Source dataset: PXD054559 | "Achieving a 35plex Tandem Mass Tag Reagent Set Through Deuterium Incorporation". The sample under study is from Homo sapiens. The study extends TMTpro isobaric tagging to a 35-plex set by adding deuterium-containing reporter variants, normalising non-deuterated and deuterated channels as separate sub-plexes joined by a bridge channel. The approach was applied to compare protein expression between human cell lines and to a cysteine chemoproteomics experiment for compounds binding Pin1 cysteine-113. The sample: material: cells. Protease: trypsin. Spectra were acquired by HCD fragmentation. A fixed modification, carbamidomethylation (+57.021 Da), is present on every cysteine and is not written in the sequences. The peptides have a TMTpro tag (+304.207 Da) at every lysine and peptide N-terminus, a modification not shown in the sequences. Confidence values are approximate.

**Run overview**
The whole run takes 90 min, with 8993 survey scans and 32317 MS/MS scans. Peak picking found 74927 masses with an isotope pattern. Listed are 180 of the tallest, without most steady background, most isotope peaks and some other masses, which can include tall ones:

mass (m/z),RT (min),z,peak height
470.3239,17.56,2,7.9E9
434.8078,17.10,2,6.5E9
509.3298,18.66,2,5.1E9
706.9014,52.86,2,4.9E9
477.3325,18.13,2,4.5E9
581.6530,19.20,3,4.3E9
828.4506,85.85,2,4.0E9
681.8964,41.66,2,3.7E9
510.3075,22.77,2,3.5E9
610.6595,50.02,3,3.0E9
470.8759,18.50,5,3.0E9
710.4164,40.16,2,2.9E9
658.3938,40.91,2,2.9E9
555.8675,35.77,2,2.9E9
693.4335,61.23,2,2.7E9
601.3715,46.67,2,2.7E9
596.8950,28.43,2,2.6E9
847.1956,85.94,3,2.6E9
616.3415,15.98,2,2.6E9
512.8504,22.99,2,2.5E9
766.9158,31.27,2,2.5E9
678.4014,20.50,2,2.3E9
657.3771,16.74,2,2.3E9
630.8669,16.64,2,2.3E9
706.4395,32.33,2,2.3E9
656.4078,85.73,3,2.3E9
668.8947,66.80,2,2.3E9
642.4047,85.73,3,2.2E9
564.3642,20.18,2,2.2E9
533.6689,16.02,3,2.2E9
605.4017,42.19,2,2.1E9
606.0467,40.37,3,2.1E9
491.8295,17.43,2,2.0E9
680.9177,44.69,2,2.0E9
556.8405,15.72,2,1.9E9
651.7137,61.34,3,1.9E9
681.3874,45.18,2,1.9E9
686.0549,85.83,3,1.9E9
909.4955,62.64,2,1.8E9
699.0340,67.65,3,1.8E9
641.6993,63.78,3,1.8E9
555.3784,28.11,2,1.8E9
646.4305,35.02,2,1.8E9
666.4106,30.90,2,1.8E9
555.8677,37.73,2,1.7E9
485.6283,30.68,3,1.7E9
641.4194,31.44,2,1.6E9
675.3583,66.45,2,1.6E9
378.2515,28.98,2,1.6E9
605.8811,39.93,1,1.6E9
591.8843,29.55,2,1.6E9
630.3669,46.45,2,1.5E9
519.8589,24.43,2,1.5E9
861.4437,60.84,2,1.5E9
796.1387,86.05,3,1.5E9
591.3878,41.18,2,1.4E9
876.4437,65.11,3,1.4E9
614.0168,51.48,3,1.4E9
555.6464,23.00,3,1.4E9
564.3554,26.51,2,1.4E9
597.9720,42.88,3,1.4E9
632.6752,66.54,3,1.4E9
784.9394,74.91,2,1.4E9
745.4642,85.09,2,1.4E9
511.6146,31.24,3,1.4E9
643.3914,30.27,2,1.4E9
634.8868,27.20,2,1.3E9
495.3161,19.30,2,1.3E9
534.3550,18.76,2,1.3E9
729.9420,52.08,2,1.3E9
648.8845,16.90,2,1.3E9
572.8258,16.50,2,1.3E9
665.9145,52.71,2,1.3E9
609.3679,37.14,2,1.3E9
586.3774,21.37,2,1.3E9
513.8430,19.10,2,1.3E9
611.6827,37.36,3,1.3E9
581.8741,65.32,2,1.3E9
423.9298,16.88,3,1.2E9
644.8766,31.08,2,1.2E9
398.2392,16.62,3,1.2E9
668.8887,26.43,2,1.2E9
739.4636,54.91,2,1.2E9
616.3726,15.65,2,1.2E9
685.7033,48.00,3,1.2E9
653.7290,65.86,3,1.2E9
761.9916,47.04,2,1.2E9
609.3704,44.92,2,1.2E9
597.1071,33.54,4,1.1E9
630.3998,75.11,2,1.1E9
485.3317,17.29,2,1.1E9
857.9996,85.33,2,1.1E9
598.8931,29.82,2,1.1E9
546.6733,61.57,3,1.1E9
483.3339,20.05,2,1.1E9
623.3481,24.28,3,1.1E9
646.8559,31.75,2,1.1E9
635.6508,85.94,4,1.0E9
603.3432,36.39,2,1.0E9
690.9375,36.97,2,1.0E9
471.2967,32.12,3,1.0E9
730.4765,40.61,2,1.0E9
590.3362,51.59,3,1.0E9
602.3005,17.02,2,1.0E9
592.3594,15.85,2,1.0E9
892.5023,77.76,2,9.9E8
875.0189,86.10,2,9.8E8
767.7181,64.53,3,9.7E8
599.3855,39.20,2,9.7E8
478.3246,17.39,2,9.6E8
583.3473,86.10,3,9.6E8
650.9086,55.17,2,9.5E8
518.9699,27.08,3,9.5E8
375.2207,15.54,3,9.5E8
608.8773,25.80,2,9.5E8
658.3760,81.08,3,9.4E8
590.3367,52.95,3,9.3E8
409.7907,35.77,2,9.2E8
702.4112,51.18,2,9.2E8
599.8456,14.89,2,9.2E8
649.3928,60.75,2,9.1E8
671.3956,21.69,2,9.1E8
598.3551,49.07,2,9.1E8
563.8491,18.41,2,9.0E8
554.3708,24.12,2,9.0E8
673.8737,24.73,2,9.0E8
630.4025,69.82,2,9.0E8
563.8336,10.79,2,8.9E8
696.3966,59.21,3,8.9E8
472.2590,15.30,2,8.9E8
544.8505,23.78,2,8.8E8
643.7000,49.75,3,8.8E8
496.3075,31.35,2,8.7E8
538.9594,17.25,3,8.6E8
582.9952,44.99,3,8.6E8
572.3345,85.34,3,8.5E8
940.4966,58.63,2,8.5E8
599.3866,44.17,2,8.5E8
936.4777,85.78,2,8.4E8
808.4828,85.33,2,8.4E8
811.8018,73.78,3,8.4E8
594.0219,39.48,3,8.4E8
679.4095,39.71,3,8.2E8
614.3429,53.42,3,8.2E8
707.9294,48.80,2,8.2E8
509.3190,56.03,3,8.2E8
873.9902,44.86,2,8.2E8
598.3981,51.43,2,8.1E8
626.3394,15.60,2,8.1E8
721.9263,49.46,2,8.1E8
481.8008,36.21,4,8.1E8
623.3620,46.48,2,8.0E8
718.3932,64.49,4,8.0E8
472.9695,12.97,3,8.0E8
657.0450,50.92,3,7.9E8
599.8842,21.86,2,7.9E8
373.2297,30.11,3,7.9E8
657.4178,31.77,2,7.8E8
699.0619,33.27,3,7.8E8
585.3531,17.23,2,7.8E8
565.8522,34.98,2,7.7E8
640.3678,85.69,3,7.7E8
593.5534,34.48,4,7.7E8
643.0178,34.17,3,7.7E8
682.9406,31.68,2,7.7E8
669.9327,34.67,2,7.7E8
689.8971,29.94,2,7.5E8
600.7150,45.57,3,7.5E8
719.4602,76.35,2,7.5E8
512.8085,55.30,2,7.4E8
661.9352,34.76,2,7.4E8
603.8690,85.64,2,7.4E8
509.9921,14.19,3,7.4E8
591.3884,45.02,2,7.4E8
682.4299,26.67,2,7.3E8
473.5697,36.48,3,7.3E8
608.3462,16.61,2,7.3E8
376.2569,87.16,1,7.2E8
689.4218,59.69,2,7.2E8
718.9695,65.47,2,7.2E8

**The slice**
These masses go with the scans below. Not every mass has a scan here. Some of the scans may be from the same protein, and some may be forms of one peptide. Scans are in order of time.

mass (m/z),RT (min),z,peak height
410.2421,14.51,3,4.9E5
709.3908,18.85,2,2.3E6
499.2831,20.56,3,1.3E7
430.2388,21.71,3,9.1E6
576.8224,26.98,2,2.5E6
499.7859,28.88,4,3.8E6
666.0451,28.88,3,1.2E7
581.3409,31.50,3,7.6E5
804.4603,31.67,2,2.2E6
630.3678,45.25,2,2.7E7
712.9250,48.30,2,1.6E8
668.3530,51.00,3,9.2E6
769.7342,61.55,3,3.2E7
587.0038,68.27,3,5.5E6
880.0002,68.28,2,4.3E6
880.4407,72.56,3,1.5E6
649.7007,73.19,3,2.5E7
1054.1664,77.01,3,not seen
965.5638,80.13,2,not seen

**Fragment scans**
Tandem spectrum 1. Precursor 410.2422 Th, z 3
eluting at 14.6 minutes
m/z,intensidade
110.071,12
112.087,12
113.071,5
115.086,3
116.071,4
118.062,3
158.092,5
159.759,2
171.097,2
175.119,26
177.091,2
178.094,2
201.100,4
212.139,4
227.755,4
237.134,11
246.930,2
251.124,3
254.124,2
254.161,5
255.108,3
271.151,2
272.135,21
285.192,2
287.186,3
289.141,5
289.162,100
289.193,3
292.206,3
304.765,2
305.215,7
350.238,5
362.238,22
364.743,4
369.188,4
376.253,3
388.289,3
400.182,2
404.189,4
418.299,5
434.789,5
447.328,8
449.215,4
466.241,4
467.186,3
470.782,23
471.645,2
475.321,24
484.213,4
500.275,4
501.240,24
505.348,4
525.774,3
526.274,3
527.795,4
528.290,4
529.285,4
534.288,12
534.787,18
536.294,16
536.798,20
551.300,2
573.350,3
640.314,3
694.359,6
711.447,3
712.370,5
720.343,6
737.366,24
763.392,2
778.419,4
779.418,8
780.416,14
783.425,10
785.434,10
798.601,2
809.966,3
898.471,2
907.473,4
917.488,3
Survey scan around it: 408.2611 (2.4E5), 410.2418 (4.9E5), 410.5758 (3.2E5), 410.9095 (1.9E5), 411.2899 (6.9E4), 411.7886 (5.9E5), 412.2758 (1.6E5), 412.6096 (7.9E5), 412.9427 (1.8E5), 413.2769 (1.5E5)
Sequence: GLPRPDNR
Est. probability: 99%
Other possibilities: none close
From: YLP motif-containing protein 1 (YLPM1, P49750)
Peak annotations: 175.119 -> y1; 289.162 -> y2; 404.189 -> y3; 501.240 -> y4; 251.124 -> y4^2; 362.238 -> b1; 475.321 -> b2; 364.743 -> b4^2; 470.782 -> b6^2; 527.795 -> b7^2; 158.092 -> y1-NH3; 271.151 -> y2-H2O; 272.135 -> y2-NH3; 484.213 -> y4-NH3; 640.314 -> y5-NH3; 737.366 -> y6-NH3; 369.188 -> y6-NH3^2; 711.447 -> b4-NH3; 447.328 -> a2; 254.161 -> int PR; 466.241 -> int PRPD; 112.087 -> immonium R-NH3; 305.215 -> tag ion

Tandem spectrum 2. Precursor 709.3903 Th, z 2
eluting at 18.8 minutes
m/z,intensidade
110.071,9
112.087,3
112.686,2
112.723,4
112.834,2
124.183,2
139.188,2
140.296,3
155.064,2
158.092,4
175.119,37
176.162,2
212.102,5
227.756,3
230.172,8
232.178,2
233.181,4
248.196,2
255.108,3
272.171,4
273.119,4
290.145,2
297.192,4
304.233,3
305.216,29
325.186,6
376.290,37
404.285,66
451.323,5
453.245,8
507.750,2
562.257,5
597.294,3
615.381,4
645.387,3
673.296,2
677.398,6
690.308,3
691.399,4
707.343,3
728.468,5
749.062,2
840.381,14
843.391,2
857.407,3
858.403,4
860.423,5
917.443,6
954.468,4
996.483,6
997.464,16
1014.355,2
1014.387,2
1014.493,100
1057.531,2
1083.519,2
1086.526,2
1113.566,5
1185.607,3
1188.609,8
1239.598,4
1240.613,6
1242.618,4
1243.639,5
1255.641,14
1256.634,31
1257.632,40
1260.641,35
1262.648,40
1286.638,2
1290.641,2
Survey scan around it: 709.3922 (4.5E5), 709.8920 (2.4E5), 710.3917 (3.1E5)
Sequence: VPGGLQGSQDR
Est. probability: 99%
Other possibilities: none close
From: YLP motif-containing protein 1 (YLPM1, P49750)
Peak annotations: 175.119 -> y1; 290.145 -> y2; 562.257 -> y5; 690.308 -> y6; 860.423 -> y8; 917.443 -> y9; 1014.493 -> y10; 507.750 -> y10^2; 404.285 -> b1; 615.381 -> b4; 728.468 -> b5; 1243.639 -> b10; 158.092 -> y1-NH3; 273.119 -> y2-NH3; 673.296 -> y6-NH3; 843.391 -> y8-NH3; 996.483 -> y10-H2O; 997.464 -> y10-NH3; 376.290 -> a1; 212.102 -> int PGG; 325.186 -> int PGGL; 453.245 -> int PGGLQ; 112.087 -> immonium R-NH3; 305.216 -> tag ion

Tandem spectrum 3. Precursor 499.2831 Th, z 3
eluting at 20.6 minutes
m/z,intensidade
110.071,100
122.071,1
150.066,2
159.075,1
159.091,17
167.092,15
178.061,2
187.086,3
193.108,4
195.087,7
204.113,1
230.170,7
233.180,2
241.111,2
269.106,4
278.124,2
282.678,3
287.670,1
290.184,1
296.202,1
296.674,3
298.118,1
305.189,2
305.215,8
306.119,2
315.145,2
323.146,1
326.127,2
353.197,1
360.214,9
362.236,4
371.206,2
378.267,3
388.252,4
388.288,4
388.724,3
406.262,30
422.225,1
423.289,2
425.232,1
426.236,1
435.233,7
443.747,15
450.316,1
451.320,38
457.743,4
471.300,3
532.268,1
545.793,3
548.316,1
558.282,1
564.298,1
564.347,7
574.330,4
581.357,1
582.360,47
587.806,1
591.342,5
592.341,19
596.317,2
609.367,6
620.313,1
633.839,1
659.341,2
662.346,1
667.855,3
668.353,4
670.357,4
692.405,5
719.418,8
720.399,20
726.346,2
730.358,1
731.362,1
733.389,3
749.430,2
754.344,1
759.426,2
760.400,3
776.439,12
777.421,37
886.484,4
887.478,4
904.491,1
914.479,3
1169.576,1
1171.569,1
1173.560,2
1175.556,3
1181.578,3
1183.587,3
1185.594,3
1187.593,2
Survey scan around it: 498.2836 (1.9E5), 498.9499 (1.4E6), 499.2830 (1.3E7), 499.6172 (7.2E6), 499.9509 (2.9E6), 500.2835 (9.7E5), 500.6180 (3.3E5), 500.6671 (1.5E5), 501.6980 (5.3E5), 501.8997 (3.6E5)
Sequence: TWQGHMK
Est. probability: 99%
Other possibilities: none close
From: YLP motif-containing protein 1 (YLPM1, P49750)
Peak annotations: 451.320 -> y1; 582.360 -> y2; 719.418 -> y3; 360.214 -> y3^2; 776.439 -> y4; 388.724 -> y4^2; 904.491 -> y5; 545.793 -> y6^2; 406.262 -> b1; 592.341 -> b2; 720.399 -> b3; 777.421 -> b4; 914.479 -> b5; 457.743 -> b5^2; 887.478 -> y5-NH3; 574.330 -> b2-H2O; 760.400 -> b4-NH3; 378.267 -> a1; 564.347 -> a2; 692.405 -> a3; 749.430 -> a4; 886.484 -> a5; 167.092 -> int GH-CO; 195.087 -> int GH; 241.111 -> int HM-CO; 269.106 -> int HM; 315.145 -> int WQ; 323.146 -> int QGH; 326.127 -> int GHM; 110.071 -> immonium H; 159.091 -> immonium W; 305.215 -> tag ion

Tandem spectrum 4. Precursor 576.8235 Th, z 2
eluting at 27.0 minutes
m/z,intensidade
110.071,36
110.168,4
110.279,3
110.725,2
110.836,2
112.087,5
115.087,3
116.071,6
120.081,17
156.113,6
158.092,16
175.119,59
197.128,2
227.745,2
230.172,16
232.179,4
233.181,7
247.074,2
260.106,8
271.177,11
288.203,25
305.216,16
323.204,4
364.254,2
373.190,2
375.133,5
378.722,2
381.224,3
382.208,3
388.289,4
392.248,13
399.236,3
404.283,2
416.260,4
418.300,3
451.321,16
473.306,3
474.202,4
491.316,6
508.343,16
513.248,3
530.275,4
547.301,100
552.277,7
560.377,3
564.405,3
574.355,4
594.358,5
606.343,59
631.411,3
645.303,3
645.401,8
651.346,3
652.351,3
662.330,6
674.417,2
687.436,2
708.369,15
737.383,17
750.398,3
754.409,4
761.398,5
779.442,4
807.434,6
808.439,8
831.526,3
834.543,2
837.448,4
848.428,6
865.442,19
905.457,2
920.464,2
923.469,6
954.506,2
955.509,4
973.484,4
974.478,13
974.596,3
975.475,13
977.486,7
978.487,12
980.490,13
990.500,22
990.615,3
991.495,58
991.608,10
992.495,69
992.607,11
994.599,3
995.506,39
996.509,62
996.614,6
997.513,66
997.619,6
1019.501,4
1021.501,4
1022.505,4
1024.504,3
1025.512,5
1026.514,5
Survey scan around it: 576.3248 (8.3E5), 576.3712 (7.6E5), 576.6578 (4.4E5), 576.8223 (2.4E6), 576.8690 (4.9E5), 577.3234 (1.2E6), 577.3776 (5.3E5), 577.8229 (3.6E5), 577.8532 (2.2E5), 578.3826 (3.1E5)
Sequence: SVDMQLR
Est. probability: 99%
Other possibilities: none close
From: YLP motif-containing protein 1 (YLPM1, P49750)
Peak annotations: 175.119 -> y1; 288.203 -> y2; 416.260 -> y3; 547.301 -> y4; 662.330 -> y5; 761.398 -> y6; 392.248 -> b1; 491.316 -> b2; 606.343 -> b3; 737.383 -> b4; 865.442 -> b5; 158.092 -> y1-NH3; 271.177 -> y2-NH3; 399.236 -> y3-NH3; 530.275 -> y4-NH3; 645.303 -> y5-NH3; 473.306 -> b2-H2O; 364.254 -> a1; 837.448 -> a5; 373.190 -> int MQL; 375.133 -> int DMQ; 474.202 -> int VDMQ; 112.087 -> immonium R-NH3; 305.216 -> tag ion

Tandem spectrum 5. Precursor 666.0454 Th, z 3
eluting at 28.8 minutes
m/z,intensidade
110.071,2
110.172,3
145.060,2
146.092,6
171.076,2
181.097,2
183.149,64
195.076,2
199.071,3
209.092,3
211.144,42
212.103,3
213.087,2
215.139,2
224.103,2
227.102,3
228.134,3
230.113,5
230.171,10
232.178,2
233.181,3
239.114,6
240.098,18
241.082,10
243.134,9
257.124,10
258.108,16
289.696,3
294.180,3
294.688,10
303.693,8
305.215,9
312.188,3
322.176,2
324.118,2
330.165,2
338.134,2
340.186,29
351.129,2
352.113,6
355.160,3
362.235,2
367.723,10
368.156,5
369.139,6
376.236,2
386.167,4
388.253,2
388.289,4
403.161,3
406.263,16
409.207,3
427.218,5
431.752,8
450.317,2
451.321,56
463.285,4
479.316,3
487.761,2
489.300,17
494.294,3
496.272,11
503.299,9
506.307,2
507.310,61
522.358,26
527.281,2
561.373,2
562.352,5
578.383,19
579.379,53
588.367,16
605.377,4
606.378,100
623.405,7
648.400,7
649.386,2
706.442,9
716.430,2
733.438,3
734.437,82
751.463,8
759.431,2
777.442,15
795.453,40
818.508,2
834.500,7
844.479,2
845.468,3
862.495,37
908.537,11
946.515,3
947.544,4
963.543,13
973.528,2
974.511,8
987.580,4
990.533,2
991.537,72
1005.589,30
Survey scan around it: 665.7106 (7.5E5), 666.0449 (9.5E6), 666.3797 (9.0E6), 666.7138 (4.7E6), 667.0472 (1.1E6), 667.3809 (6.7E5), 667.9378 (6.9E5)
Sequence: TTVQQEPLESGAK
Est. probability: 99%
Other possibilities: none close
From: YLP motif-containing protein 1 (YLPM1, P49750)
Peak annotations: 451.321 -> y1; 522.358 -> y2; 579.379 -> y3; 795.453 -> y5; 908.537 -> y6; 1005.589 -> y7; 503.299 -> y7^2; 406.263 -> b1; 507.310 -> b2; 606.378 -> b3; 734.437 -> b4; 862.495 -> b5; 991.537 -> b6; 562.352 -> y3-NH3; 648.400 -> y4-H2O; 649.386 -> y4-NH3; 777.442 -> y5-H2O; 987.580 -> y7-H2O; 494.294 -> y7-H2O^2; 489.300 -> b2-H2O; 588.367 -> b3-H2O; 716.430 -> b4-H2O; 844.479 -> b5-H2O; 845.468 -> b5-NH3; 973.528 -> b6-H2O; 974.511 -> b6-NH3; 479.316 -> a2; 578.383 -> a3; 706.442 -> a4; 834.500 -> a5; 963.543 -> a6; 145.060 -> int SG; 183.149 -> int PL-CO; 209.092 -> int EP-H2O; 211.144 -> int PL; 215.139 -> int LE-CO; 227.102 -> int EP; 228.134 -> int VQ; 230.113 -> int QE-CO; 240.098 -> int QE-H2O; 243.134 -> int LE; 257.124 -> int QQ; 258.108 -> int QE; 322.176 -> int EPL-H2O; 330.165 -> int LES; 340.186 -> int EPL; 355.160 -> int QEP; 368.156 -> int QQE-H2O; 386.167 -> int QQE; 427.218 -> int PLES; 305.215 -> tag ion

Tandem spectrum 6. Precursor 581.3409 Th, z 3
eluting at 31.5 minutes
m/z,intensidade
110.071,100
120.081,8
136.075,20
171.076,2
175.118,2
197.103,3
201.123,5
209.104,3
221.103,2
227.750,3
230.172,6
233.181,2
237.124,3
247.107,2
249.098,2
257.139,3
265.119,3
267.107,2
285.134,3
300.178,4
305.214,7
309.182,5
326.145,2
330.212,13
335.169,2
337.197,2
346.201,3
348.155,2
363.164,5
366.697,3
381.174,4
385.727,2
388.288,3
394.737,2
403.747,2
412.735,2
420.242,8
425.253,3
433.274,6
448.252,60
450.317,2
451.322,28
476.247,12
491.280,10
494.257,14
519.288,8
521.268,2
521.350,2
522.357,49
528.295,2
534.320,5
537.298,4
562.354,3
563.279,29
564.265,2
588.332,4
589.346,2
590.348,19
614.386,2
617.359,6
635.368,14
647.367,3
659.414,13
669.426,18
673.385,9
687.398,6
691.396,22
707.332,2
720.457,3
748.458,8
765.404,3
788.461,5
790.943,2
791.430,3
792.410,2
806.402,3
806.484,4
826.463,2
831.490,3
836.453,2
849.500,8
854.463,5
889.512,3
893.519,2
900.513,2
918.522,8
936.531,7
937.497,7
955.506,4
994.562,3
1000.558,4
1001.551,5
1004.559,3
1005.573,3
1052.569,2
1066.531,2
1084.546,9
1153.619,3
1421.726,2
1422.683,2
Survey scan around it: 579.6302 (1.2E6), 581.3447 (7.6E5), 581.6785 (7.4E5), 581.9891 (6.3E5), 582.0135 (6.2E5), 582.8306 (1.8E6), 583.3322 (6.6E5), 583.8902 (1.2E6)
Sequence: QTTITSHFAK
Est. probability: 99%
Other possibilities: none close
From: DNA (cytosine-5)-methyltransferase 1 (DNMT1, P26358)
Peak annotations: 451.322 -> y1; 522.357 -> y2; 669.426 -> y3; 806.484 -> y4; 403.747 -> y4^2; 893.519 -> y5; 994.562 -> y6; 433.274 -> b1; 534.320 -> b2; 635.368 -> b3; 748.458 -> b4; 849.500 -> b5; 936.531 -> b6; 537.298 -> b7^2; 617.359 -> b3-H2O; 831.490 -> b5-H2O; 918.522 -> b6-H2O; 528.295 -> b7-H2O^2; 720.457 -> a4; 326.145 -> int TSH; 110.071 -> immonium H; 120.081 -> immonium F; 305.214 -> tag ion

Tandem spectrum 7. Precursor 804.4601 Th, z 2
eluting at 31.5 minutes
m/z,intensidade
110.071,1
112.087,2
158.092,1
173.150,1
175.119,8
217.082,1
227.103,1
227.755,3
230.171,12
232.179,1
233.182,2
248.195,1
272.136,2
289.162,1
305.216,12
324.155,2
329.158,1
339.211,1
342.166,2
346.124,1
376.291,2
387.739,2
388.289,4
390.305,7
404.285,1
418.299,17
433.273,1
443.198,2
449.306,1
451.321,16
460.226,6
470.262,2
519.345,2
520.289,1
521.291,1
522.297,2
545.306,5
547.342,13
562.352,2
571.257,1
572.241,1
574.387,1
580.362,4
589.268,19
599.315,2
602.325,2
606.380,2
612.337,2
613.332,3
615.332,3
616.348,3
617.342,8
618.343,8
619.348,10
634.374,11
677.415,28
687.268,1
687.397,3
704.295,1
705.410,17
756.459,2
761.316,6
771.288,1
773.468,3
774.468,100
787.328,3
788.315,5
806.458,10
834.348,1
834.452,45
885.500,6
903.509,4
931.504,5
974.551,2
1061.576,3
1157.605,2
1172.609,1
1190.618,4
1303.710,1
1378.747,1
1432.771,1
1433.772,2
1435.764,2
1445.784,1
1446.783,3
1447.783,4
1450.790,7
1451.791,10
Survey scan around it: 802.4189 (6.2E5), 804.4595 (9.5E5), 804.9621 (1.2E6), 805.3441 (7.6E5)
Sequence: LESAEPPEK
Est. probability: 99%
Other possibilities: none close
From: AT-rich interactive domain-containing protein 3A (ARID3A, Q99856)
Peak annotations: 451.321 -> y1; 580.362 -> y2; 677.415 -> y3; 774.468 -> y4; 387.739 -> y4^2; 903.509 -> y5; 974.551 -> y6; 1061.576 -> y7; 1190.618 -> y8; 418.299 -> b1; 547.342 -> b2; 634.374 -> b3; 705.410 -> b4; 834.452 -> b5; 931.504 -> b6; 1157.605 -> b8; 562.352 -> y2-H2O; 756.459 -> y4-H2O; 885.500 -> y5-H2O; 1172.609 -> y8-H2O; 687.397 -> b4-H2O; 390.305 -> a1; 519.345 -> a2; 606.380 -> a3; 806.458 -> a5; 217.082 -> int ES; 227.103 -> int EP; 324.155 -> int EPP; 305.216 -> tag ion

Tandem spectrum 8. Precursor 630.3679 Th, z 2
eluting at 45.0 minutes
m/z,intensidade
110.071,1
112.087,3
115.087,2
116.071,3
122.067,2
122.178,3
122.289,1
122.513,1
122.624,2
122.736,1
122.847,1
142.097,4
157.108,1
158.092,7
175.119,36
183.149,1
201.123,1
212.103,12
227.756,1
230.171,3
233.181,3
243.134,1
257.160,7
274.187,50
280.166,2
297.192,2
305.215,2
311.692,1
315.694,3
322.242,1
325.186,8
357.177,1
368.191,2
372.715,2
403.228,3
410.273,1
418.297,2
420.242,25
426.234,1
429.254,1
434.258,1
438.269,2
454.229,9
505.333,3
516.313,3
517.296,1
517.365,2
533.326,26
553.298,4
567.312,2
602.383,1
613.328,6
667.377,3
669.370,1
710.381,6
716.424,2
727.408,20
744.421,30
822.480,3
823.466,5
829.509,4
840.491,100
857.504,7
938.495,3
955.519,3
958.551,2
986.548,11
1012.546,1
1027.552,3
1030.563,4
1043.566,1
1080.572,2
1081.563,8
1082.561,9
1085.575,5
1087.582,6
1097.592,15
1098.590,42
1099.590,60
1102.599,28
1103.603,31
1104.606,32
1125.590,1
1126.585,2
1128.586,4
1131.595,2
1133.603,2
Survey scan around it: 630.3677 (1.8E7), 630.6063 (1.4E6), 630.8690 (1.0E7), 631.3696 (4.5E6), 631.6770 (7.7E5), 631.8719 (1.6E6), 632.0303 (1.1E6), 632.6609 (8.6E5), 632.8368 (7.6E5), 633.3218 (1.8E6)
Sequence: DLPNIEVR
Est. probability: 99%
Other possibilities: none close
From: DNA (cytosine-5)-methyltransferase 1 (DNMT1, P26358)
Peak annotations: 175.119 -> y1; 274.187 -> y2; 403.228 -> y3; 516.313 -> y4; 727.408 -> y6; 840.491 -> y7; 420.242 -> b1; 533.326 -> b2; 744.421 -> b4; 857.504 -> b5; 986.548 -> b6; 157.108 -> y1-H2O; 158.092 -> y1-NH3; 257.160 -> y2-NH3; 613.328 -> y5-NH3; 710.381 -> y6-NH3; 822.480 -> y7-H2O; 823.466 -> y7-NH3; 505.333 -> a2; 602.383 -> a3; 716.424 -> a4; 829.509 -> a5; 958.551 -> a6; 212.103 -> int PN; 243.134 -> int IE; 325.186 -> int LPN; 357.177 -> int NIE; 438.269 -> int LPNI; 454.229 -> int PNIE; 553.298 -> int PNIEV; 112.087 -> immonium R-NH3; 305.215 -> tag ion

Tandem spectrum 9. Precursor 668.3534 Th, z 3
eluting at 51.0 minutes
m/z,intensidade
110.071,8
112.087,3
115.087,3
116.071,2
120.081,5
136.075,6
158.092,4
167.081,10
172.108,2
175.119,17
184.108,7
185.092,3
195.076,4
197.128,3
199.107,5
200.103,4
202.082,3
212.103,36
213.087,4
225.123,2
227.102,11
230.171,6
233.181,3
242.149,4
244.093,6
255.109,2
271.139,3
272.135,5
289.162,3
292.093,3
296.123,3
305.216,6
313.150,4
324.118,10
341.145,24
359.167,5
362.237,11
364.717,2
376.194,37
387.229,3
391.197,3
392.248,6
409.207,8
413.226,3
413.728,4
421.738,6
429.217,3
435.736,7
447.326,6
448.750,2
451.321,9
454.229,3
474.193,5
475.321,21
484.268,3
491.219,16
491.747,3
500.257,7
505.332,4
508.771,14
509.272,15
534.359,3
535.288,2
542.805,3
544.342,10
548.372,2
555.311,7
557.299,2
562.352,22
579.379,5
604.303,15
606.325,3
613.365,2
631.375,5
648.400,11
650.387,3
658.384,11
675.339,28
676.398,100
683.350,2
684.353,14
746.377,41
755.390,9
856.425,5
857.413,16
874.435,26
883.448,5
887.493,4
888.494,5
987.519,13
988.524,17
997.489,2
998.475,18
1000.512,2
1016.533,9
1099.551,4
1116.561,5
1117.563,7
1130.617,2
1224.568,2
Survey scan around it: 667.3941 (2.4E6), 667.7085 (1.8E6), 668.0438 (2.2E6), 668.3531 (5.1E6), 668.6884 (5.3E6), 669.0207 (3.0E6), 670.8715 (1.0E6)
Sequence: GLSNPNELQAAIDSNR
Est. probability: 99%
Other possibilities: none close
From: AT-rich interactive domain-containing protein 3A (ARID3A, Q99856)
Peak annotations: 175.119 -> y1; 289.162 -> y2; 376.194 -> y3; 491.219 -> y4; 604.303 -> y5; 675.339 -> y6; 746.377 -> y7; 874.435 -> y8; 987.519 -> y9; 1116.561 -> y10; 362.237 -> b1; 475.321 -> b2; 562.352 -> b3; 676.398 -> b4; 887.493 -> b6; 1016.533 -> b7; 158.092 -> y1-NH3; 272.135 -> y2-NH3; 359.167 -> y3-NH3; 474.193 -> y4-NH3; 856.425 -> y8-H2O; 857.413 -> y8-NH3; 544.342 -> b3-H2O; 658.384 -> b4-H2O; 447.326 -> a2; 534.359 -> a3; 648.400 -> a4; 172.108 -> int QA-CO; 184.108 -> int NP-CO; 200.103 -> int QA; 202.082 -> int SN; 212.103 -> int NP; 242.149 -> int LQ; 244.093 -> int NE; 271.139 -> int QAA; 341.145 -> int PNE; 454.229 -> int PNEL; 112.087 -> immonium R-NH3; 305.216 -> tag ion; 888.494 -> b6 isotope; 1117.563 -> y10 isotope

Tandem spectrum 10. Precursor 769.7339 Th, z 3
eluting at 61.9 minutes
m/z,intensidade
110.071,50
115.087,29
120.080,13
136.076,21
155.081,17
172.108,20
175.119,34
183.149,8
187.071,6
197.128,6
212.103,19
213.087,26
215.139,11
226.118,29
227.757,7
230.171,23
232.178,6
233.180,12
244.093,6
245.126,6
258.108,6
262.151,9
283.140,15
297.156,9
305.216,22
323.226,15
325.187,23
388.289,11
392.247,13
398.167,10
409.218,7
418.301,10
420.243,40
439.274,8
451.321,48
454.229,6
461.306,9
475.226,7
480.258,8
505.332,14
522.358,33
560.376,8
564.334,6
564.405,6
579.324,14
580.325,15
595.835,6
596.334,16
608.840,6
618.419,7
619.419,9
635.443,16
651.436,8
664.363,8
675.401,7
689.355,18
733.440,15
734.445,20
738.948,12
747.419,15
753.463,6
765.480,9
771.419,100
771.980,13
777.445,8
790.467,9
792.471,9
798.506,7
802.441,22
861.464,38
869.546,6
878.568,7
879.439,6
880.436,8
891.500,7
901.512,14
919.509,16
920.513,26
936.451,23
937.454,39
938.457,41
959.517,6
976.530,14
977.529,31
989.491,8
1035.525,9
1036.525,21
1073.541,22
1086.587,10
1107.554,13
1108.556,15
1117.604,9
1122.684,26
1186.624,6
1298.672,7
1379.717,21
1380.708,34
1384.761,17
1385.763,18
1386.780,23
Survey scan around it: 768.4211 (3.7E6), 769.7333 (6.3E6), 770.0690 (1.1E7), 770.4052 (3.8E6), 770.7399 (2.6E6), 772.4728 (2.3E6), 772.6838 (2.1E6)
Sequence: SLLDGEGPQAVGGQDVAFSR
Est. probability: 90%
Other possibilities: none close
From: SH3 and PX domain-containing protein 2B (SH3PXD2B, A1X283)
Peak annotations: 175.119 -> y1; 262.151 -> y2; 409.218 -> y3; 480.258 -> y4; 579.324 -> y5; 879.439 -> y8; 936.451 -> y9; 1035.525 -> y10; 392.247 -> b1; 505.332 -> b2; 618.419 -> b3; 733.440 -> b4; 790.467 -> b5; 919.509 -> b6; 976.530 -> b7; 245.126 -> y2-NH3; 901.512 -> b6-H2O; 120.080 -> immonium F; 305.216 -> tag ion

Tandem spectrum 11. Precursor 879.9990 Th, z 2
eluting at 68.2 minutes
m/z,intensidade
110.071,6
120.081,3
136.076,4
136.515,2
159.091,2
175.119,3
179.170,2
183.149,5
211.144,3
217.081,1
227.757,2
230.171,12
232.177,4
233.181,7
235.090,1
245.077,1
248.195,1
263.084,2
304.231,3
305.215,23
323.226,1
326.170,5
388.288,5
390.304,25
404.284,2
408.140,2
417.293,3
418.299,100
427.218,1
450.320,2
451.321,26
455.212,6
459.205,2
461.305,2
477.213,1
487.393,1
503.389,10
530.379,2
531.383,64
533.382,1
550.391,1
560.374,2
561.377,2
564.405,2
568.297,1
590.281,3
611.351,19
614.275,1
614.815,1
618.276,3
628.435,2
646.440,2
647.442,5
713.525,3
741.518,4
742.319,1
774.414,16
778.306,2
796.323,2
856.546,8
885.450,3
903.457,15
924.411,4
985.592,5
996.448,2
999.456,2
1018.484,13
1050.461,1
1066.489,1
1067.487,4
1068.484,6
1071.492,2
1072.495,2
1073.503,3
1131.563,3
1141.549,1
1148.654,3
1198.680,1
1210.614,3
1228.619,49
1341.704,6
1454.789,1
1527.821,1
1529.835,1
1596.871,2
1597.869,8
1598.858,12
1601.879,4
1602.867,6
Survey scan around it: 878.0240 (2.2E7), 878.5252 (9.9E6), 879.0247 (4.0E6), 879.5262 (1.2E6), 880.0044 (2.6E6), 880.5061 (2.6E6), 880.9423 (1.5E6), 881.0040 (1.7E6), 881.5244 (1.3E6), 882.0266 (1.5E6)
Sequence: LIPIDEYCK
Est. probability: 99%
Other possibilities: none close
From: SH3 and PX domain-containing protein 2B (SH3PXD2B, A1X283)
Peak annotations: 451.321 -> y1; 611.351 -> y2; 774.414 -> y3; 903.457 -> y4; 1018.484 -> y5; 1131.563 -> y6; 1228.619 -> y7; 614.815 -> y7^2; 1341.704 -> y8; 418.299 -> b1; 531.383 -> b2; 628.435 -> b3; 741.518 -> b4; 856.546 -> b5; 985.592 -> b6; 1148.654 -> b7; 885.450 -> y4-H2O; 1210.614 -> y7-H2O; 390.304 -> a1; 503.389 -> a2; 713.525 -> a4; 183.149 -> int IP-CO; 211.144 -> int IP; 217.081 -> int DE-CO; 245.077 -> int DE; 326.170 -> int PID; 408.140 -> int DEY; 455.212 -> int PIDE; 618.276 -> int PIDEY; 778.306 -> int PIDEYC; 136.076 -> immonium Y; 305.215 -> tag ion

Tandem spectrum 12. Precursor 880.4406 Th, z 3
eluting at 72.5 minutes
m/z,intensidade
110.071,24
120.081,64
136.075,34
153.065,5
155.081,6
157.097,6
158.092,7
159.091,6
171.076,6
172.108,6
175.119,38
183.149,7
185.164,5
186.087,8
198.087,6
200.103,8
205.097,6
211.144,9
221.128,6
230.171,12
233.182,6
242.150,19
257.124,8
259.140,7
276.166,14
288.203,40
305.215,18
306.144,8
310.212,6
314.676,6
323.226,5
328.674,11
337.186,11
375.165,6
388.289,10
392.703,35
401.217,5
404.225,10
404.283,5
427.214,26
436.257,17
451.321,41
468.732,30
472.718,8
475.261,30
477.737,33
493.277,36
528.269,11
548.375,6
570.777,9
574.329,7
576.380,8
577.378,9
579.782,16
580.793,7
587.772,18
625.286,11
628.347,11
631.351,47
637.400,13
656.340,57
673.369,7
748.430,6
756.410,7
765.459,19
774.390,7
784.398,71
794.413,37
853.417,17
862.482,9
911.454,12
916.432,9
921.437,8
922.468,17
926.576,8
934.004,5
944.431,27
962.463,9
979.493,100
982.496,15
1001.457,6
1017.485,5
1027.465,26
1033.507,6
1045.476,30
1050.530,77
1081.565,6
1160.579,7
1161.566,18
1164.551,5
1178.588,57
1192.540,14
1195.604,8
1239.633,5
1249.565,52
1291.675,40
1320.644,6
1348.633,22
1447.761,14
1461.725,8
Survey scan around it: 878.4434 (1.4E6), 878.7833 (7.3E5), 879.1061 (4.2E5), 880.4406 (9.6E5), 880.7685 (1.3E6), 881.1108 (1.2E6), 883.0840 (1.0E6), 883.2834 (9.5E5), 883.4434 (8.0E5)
Sequence: MGYQCTFGVLQAGQYGVAQTR
Est. probability: 99%
Other possibilities: none close
From: DNA (cytosine-5)-methyltransferase 1 (DNMT1, P26358)
Peak annotations: 175.119 -> y1; 276.166 -> y2; 404.225 -> y3; 475.261 -> y4; 574.329 -> y5; 631.351 -> y6; 794.413 -> y7; 922.468 -> y8; 979.493 -> y9; 1050.530 -> y10; 1178.588 -> y11; 1291.675 -> y12; 1447.761 -> y14; 436.257 -> b1; 493.277 -> b2; 656.340 -> b3; 784.398 -> b4; 944.431 -> b5; 1045.476 -> b6; 1192.540 -> b7; 1249.565 -> b8; 1348.633 -> b9; 1461.725 -> b10; 158.092 -> y1-NH3; 259.140 -> y2-NH3; 962.463 -> y9-NH3; 1033.507 -> y10-NH3; 1160.579 -> y11-H2O; 1161.566 -> y11-NH3; 580.793 -> y11-H2O^2; 1027.465 -> b6-H2O; 628.347 -> a3; 916.432 -> a5; 1017.485 -> a6; 1164.551 -> a7; 1320.644 -> a9; 157.097 -> int GV; 172.108 -> int QA-CO; 186.087 -> int GQ; 200.103 -> int QA; 205.097 -> int FG; 242.150 -> int LQ; 257.124 -> int QAG; 306.144 -> int TFG; 120.081 -> immonium F; 136.075 -> immonium Y; 305.215 -> tag ion

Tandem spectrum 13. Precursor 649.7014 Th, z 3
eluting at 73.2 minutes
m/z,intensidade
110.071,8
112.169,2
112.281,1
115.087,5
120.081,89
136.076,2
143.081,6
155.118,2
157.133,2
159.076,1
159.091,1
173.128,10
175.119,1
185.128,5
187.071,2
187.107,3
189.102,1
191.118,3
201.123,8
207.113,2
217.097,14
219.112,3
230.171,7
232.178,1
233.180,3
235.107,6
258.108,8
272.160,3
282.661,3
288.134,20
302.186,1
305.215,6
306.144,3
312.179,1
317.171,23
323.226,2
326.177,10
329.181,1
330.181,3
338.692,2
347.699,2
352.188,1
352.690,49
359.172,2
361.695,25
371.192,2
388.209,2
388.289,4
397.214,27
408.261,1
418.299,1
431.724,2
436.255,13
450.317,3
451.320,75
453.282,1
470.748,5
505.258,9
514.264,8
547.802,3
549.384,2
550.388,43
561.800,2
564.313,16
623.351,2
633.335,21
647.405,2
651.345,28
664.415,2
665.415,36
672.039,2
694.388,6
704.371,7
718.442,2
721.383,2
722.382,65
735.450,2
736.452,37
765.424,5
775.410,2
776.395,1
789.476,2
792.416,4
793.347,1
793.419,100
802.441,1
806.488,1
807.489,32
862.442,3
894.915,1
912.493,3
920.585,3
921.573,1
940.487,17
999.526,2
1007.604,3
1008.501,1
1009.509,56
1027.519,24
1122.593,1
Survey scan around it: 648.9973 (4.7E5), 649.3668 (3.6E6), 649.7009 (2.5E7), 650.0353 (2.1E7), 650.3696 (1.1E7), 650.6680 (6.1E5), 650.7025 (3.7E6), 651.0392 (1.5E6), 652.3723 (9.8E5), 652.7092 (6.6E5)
Sequence: MQSAAFSIAADVK
Est. probability: 99%
Other possibilities: none close
From: YLP motif-containing protein 1 (YLPM1, P49750)
Peak annotations: 451.320 -> y1; 550.388 -> y2; 665.415 -> y3; 736.452 -> y4; 807.489 -> y5; 1007.604 -> y7; 436.255 -> b1; 564.313 -> b2; 651.345 -> b3; 722.382 -> b4; 793.419 -> b5; 940.487 -> b6; 1027.519 -> b7; 647.405 -> y3-H2O; 718.442 -> y4-H2O; 789.476 -> y5-H2O; 633.335 -> b3-H2O; 704.371 -> b4-H2O; 775.410 -> b5-H2O; 776.395 -> b5-NH3; 1009.509 -> b7-H2O; 1122.593 -> b8-H2O; 408.261 -> a1; 623.351 -> a3; 694.388 -> a4; 765.424 -> a5; 912.493 -> a6; 999.526 -> a7; 115.087 -> int AA-CO; 143.081 -> int AA; 157.133 -> int IA-CO; 159.076 -> int SA; 173.128 -> int SI-CO; 185.128 -> int IA; 187.071 -> int AD; 191.118 -> int AF-CO; 201.123 -> int SI; 207.113 -> int FS-CO; 217.097 -> int FS-H2O; 219.112 -> int AF; 235.107 -> int FS; 258.108 -> int AAD; 272.160 -> int SIA; 288.134 -> int AFS-H2O; 306.144 -> int AFS; 371.192 -> int IAAD; 120.081 -> immonium F; 305.215 -> tag ion

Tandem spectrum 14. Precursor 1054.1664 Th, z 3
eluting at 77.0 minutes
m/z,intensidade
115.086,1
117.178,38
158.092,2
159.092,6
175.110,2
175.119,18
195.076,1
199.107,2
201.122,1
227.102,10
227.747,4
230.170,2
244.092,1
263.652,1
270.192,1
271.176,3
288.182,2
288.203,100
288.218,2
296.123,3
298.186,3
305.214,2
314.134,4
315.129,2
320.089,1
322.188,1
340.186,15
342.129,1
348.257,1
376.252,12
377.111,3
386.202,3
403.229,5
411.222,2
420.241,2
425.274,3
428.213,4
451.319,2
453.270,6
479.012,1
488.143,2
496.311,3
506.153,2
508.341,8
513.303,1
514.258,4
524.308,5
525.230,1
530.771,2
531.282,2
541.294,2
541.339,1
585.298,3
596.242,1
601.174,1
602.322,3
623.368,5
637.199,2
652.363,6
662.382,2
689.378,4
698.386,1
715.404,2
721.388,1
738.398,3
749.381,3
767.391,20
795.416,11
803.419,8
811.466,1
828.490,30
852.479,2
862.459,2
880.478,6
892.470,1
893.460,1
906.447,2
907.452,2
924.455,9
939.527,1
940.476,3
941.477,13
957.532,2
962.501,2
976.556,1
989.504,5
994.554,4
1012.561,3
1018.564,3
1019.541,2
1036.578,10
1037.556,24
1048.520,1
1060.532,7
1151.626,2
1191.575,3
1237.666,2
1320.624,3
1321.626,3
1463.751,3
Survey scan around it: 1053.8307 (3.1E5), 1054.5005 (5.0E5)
Sequence: APSENWAMEGGM(+15.99)DPESLLEGDDGK at M+1
Est. probability: 98%
Other possibilities: none close
From: DNA (cytosine-5)-methyltransferase 1 (DNMT1, P26358)
Peak annotations: 451.319 -> y1; 508.341 -> y2; 623.368 -> y3; 738.398 -> y4; 795.416 -> y5; 924.455 -> y6; 1037.556 -> y7; 1237.666 -> y9; 1463.751 -> y11; 376.252 -> b1; 689.378 -> b4; 803.419 -> b5; 989.504 -> b6; 1060.532 -> b7; 1191.575 -> b8; 1320.624 -> b9; 906.447 -> y6-H2O; 1019.541 -> y7-H2O; 348.257 -> a1; 244.092 -> int EGG; 296.123 -> int PSE-H2O; 314.134 -> int PSE; 320.089 -> int GM(+15.99)D; 342.129 -> int DPE; 377.111 -> int GGM(+15.99)D; 159.092 -> immonium W; 305.214 -> tag ion; 907.452 -> y6-H2O isotope; 1321.626 -> b9 isotope

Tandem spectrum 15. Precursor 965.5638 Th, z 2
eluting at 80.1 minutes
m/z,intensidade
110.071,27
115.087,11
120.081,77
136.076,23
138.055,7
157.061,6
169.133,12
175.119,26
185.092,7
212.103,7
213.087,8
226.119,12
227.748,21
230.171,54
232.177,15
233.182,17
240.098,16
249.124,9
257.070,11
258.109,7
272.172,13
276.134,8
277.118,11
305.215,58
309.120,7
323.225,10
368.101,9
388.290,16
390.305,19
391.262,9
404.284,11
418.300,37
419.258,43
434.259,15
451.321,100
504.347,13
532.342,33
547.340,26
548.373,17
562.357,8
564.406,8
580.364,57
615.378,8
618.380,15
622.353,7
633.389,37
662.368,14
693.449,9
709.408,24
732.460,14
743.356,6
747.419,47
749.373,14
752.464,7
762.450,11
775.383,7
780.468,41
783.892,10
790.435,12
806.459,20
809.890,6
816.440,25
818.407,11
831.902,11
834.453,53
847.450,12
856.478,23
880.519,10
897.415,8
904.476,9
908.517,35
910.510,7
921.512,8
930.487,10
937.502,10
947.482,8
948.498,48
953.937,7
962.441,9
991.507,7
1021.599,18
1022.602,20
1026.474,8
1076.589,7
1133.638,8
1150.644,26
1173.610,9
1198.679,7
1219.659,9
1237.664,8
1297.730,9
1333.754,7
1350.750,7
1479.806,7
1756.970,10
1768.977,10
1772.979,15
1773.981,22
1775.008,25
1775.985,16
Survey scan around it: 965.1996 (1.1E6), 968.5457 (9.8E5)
Sequence: NLTFQLESLEK
Est. probability: 99%
Other possibilities: none close
From: Girdin (CCDC88A, Q3V6T2)
Peak annotations: 451.321 -> y1; 580.364 -> y2; 693.449 -> y3; 1022.602 -> y6; 1297.730 -> y8; 419.258 -> b1; 532.342 -> b2; 633.389 -> b3; 780.468 -> b4; 908.517 -> b5; 1021.599 -> b6; 1150.644 -> b7; 1237.664 -> b8; 1350.750 -> b9; 1479.806 -> b10; 562.357 -> y2-H2O; 615.378 -> b3-H2O; 762.450 -> b4-H2O; 1219.659 -> b8-H2O; 391.262 -> a1; 504.347 -> a2; 752.464 -> a4; 880.519 -> a5; 120.081 -> immonium F; 305.215 -> tag ion

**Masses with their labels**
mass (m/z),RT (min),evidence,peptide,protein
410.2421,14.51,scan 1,GLPRPDNR,YLPM1
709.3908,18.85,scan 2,VPGGLQGSQDR,YLPM1
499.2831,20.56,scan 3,TWQGHMK,YLPM1
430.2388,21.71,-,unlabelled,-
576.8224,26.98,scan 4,SVDMQLR,YLPM1
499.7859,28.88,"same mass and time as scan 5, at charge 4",TTVQQEPLESGAK,YLPM1
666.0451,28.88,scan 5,TTVQQEPLESGAK,YLPM1
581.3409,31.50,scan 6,QTTITSHFAK,DNMT1
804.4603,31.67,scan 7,LESAEPPEK,ARID3A
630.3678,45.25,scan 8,DLPNIEVR,DNMT1
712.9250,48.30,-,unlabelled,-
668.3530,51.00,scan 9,GLSNPNELQAAIDSNR,ARID3A
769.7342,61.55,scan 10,SLLDGEGPQAVGGQDVAFSR,SH3PXD2B
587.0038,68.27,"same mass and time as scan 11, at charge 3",LIPIDEYCK,SH3PXD2B
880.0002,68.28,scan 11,LIPIDEYCK,SH3PXD2B
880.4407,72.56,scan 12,MGYQCTFGVLQAGQYGVAQTR,DNMT1
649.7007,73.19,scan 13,MQSAAFSIAADVK,YLPM1
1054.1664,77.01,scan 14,APSENWAMEGGM(+15.99)DPESLLEGDDGK at M+1,DNMT1
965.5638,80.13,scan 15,NLTFQLESLEK,CCDC88A

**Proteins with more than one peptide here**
- Scans 1, 2, 3, 4, 5 and 13: 6 peptides of YLP motif-containing protein 1 (YLPM1, P49750). These scans cover residues 258-270, 433-439, 484-490, 879-891, 999-1006 and 1093-1103 of its 2146 residues.
- Scans 6, 8, 12 and 14: 4 peptides of DNA (cytosine-5)-methyltransferase 1 (DNMT1, P26358). These scans cover residues 164-173, 838-861, 1290-1310 and 1438-1445 of its 1616 residues.
- Scans 7 and 9: 2 peptides of AT-rich interactive domain-containing protein 3A (ARID3A, Q99856). These scans cover residues 331-346 and 453-461 of its 593 residues.
- Scans 10 and 11: 2 peptides of SH3 and PX domain-containing protein 2B (SH3PXD2B, A1X283). These scans cover residues 95-103 and 679-698 of its 911 residues.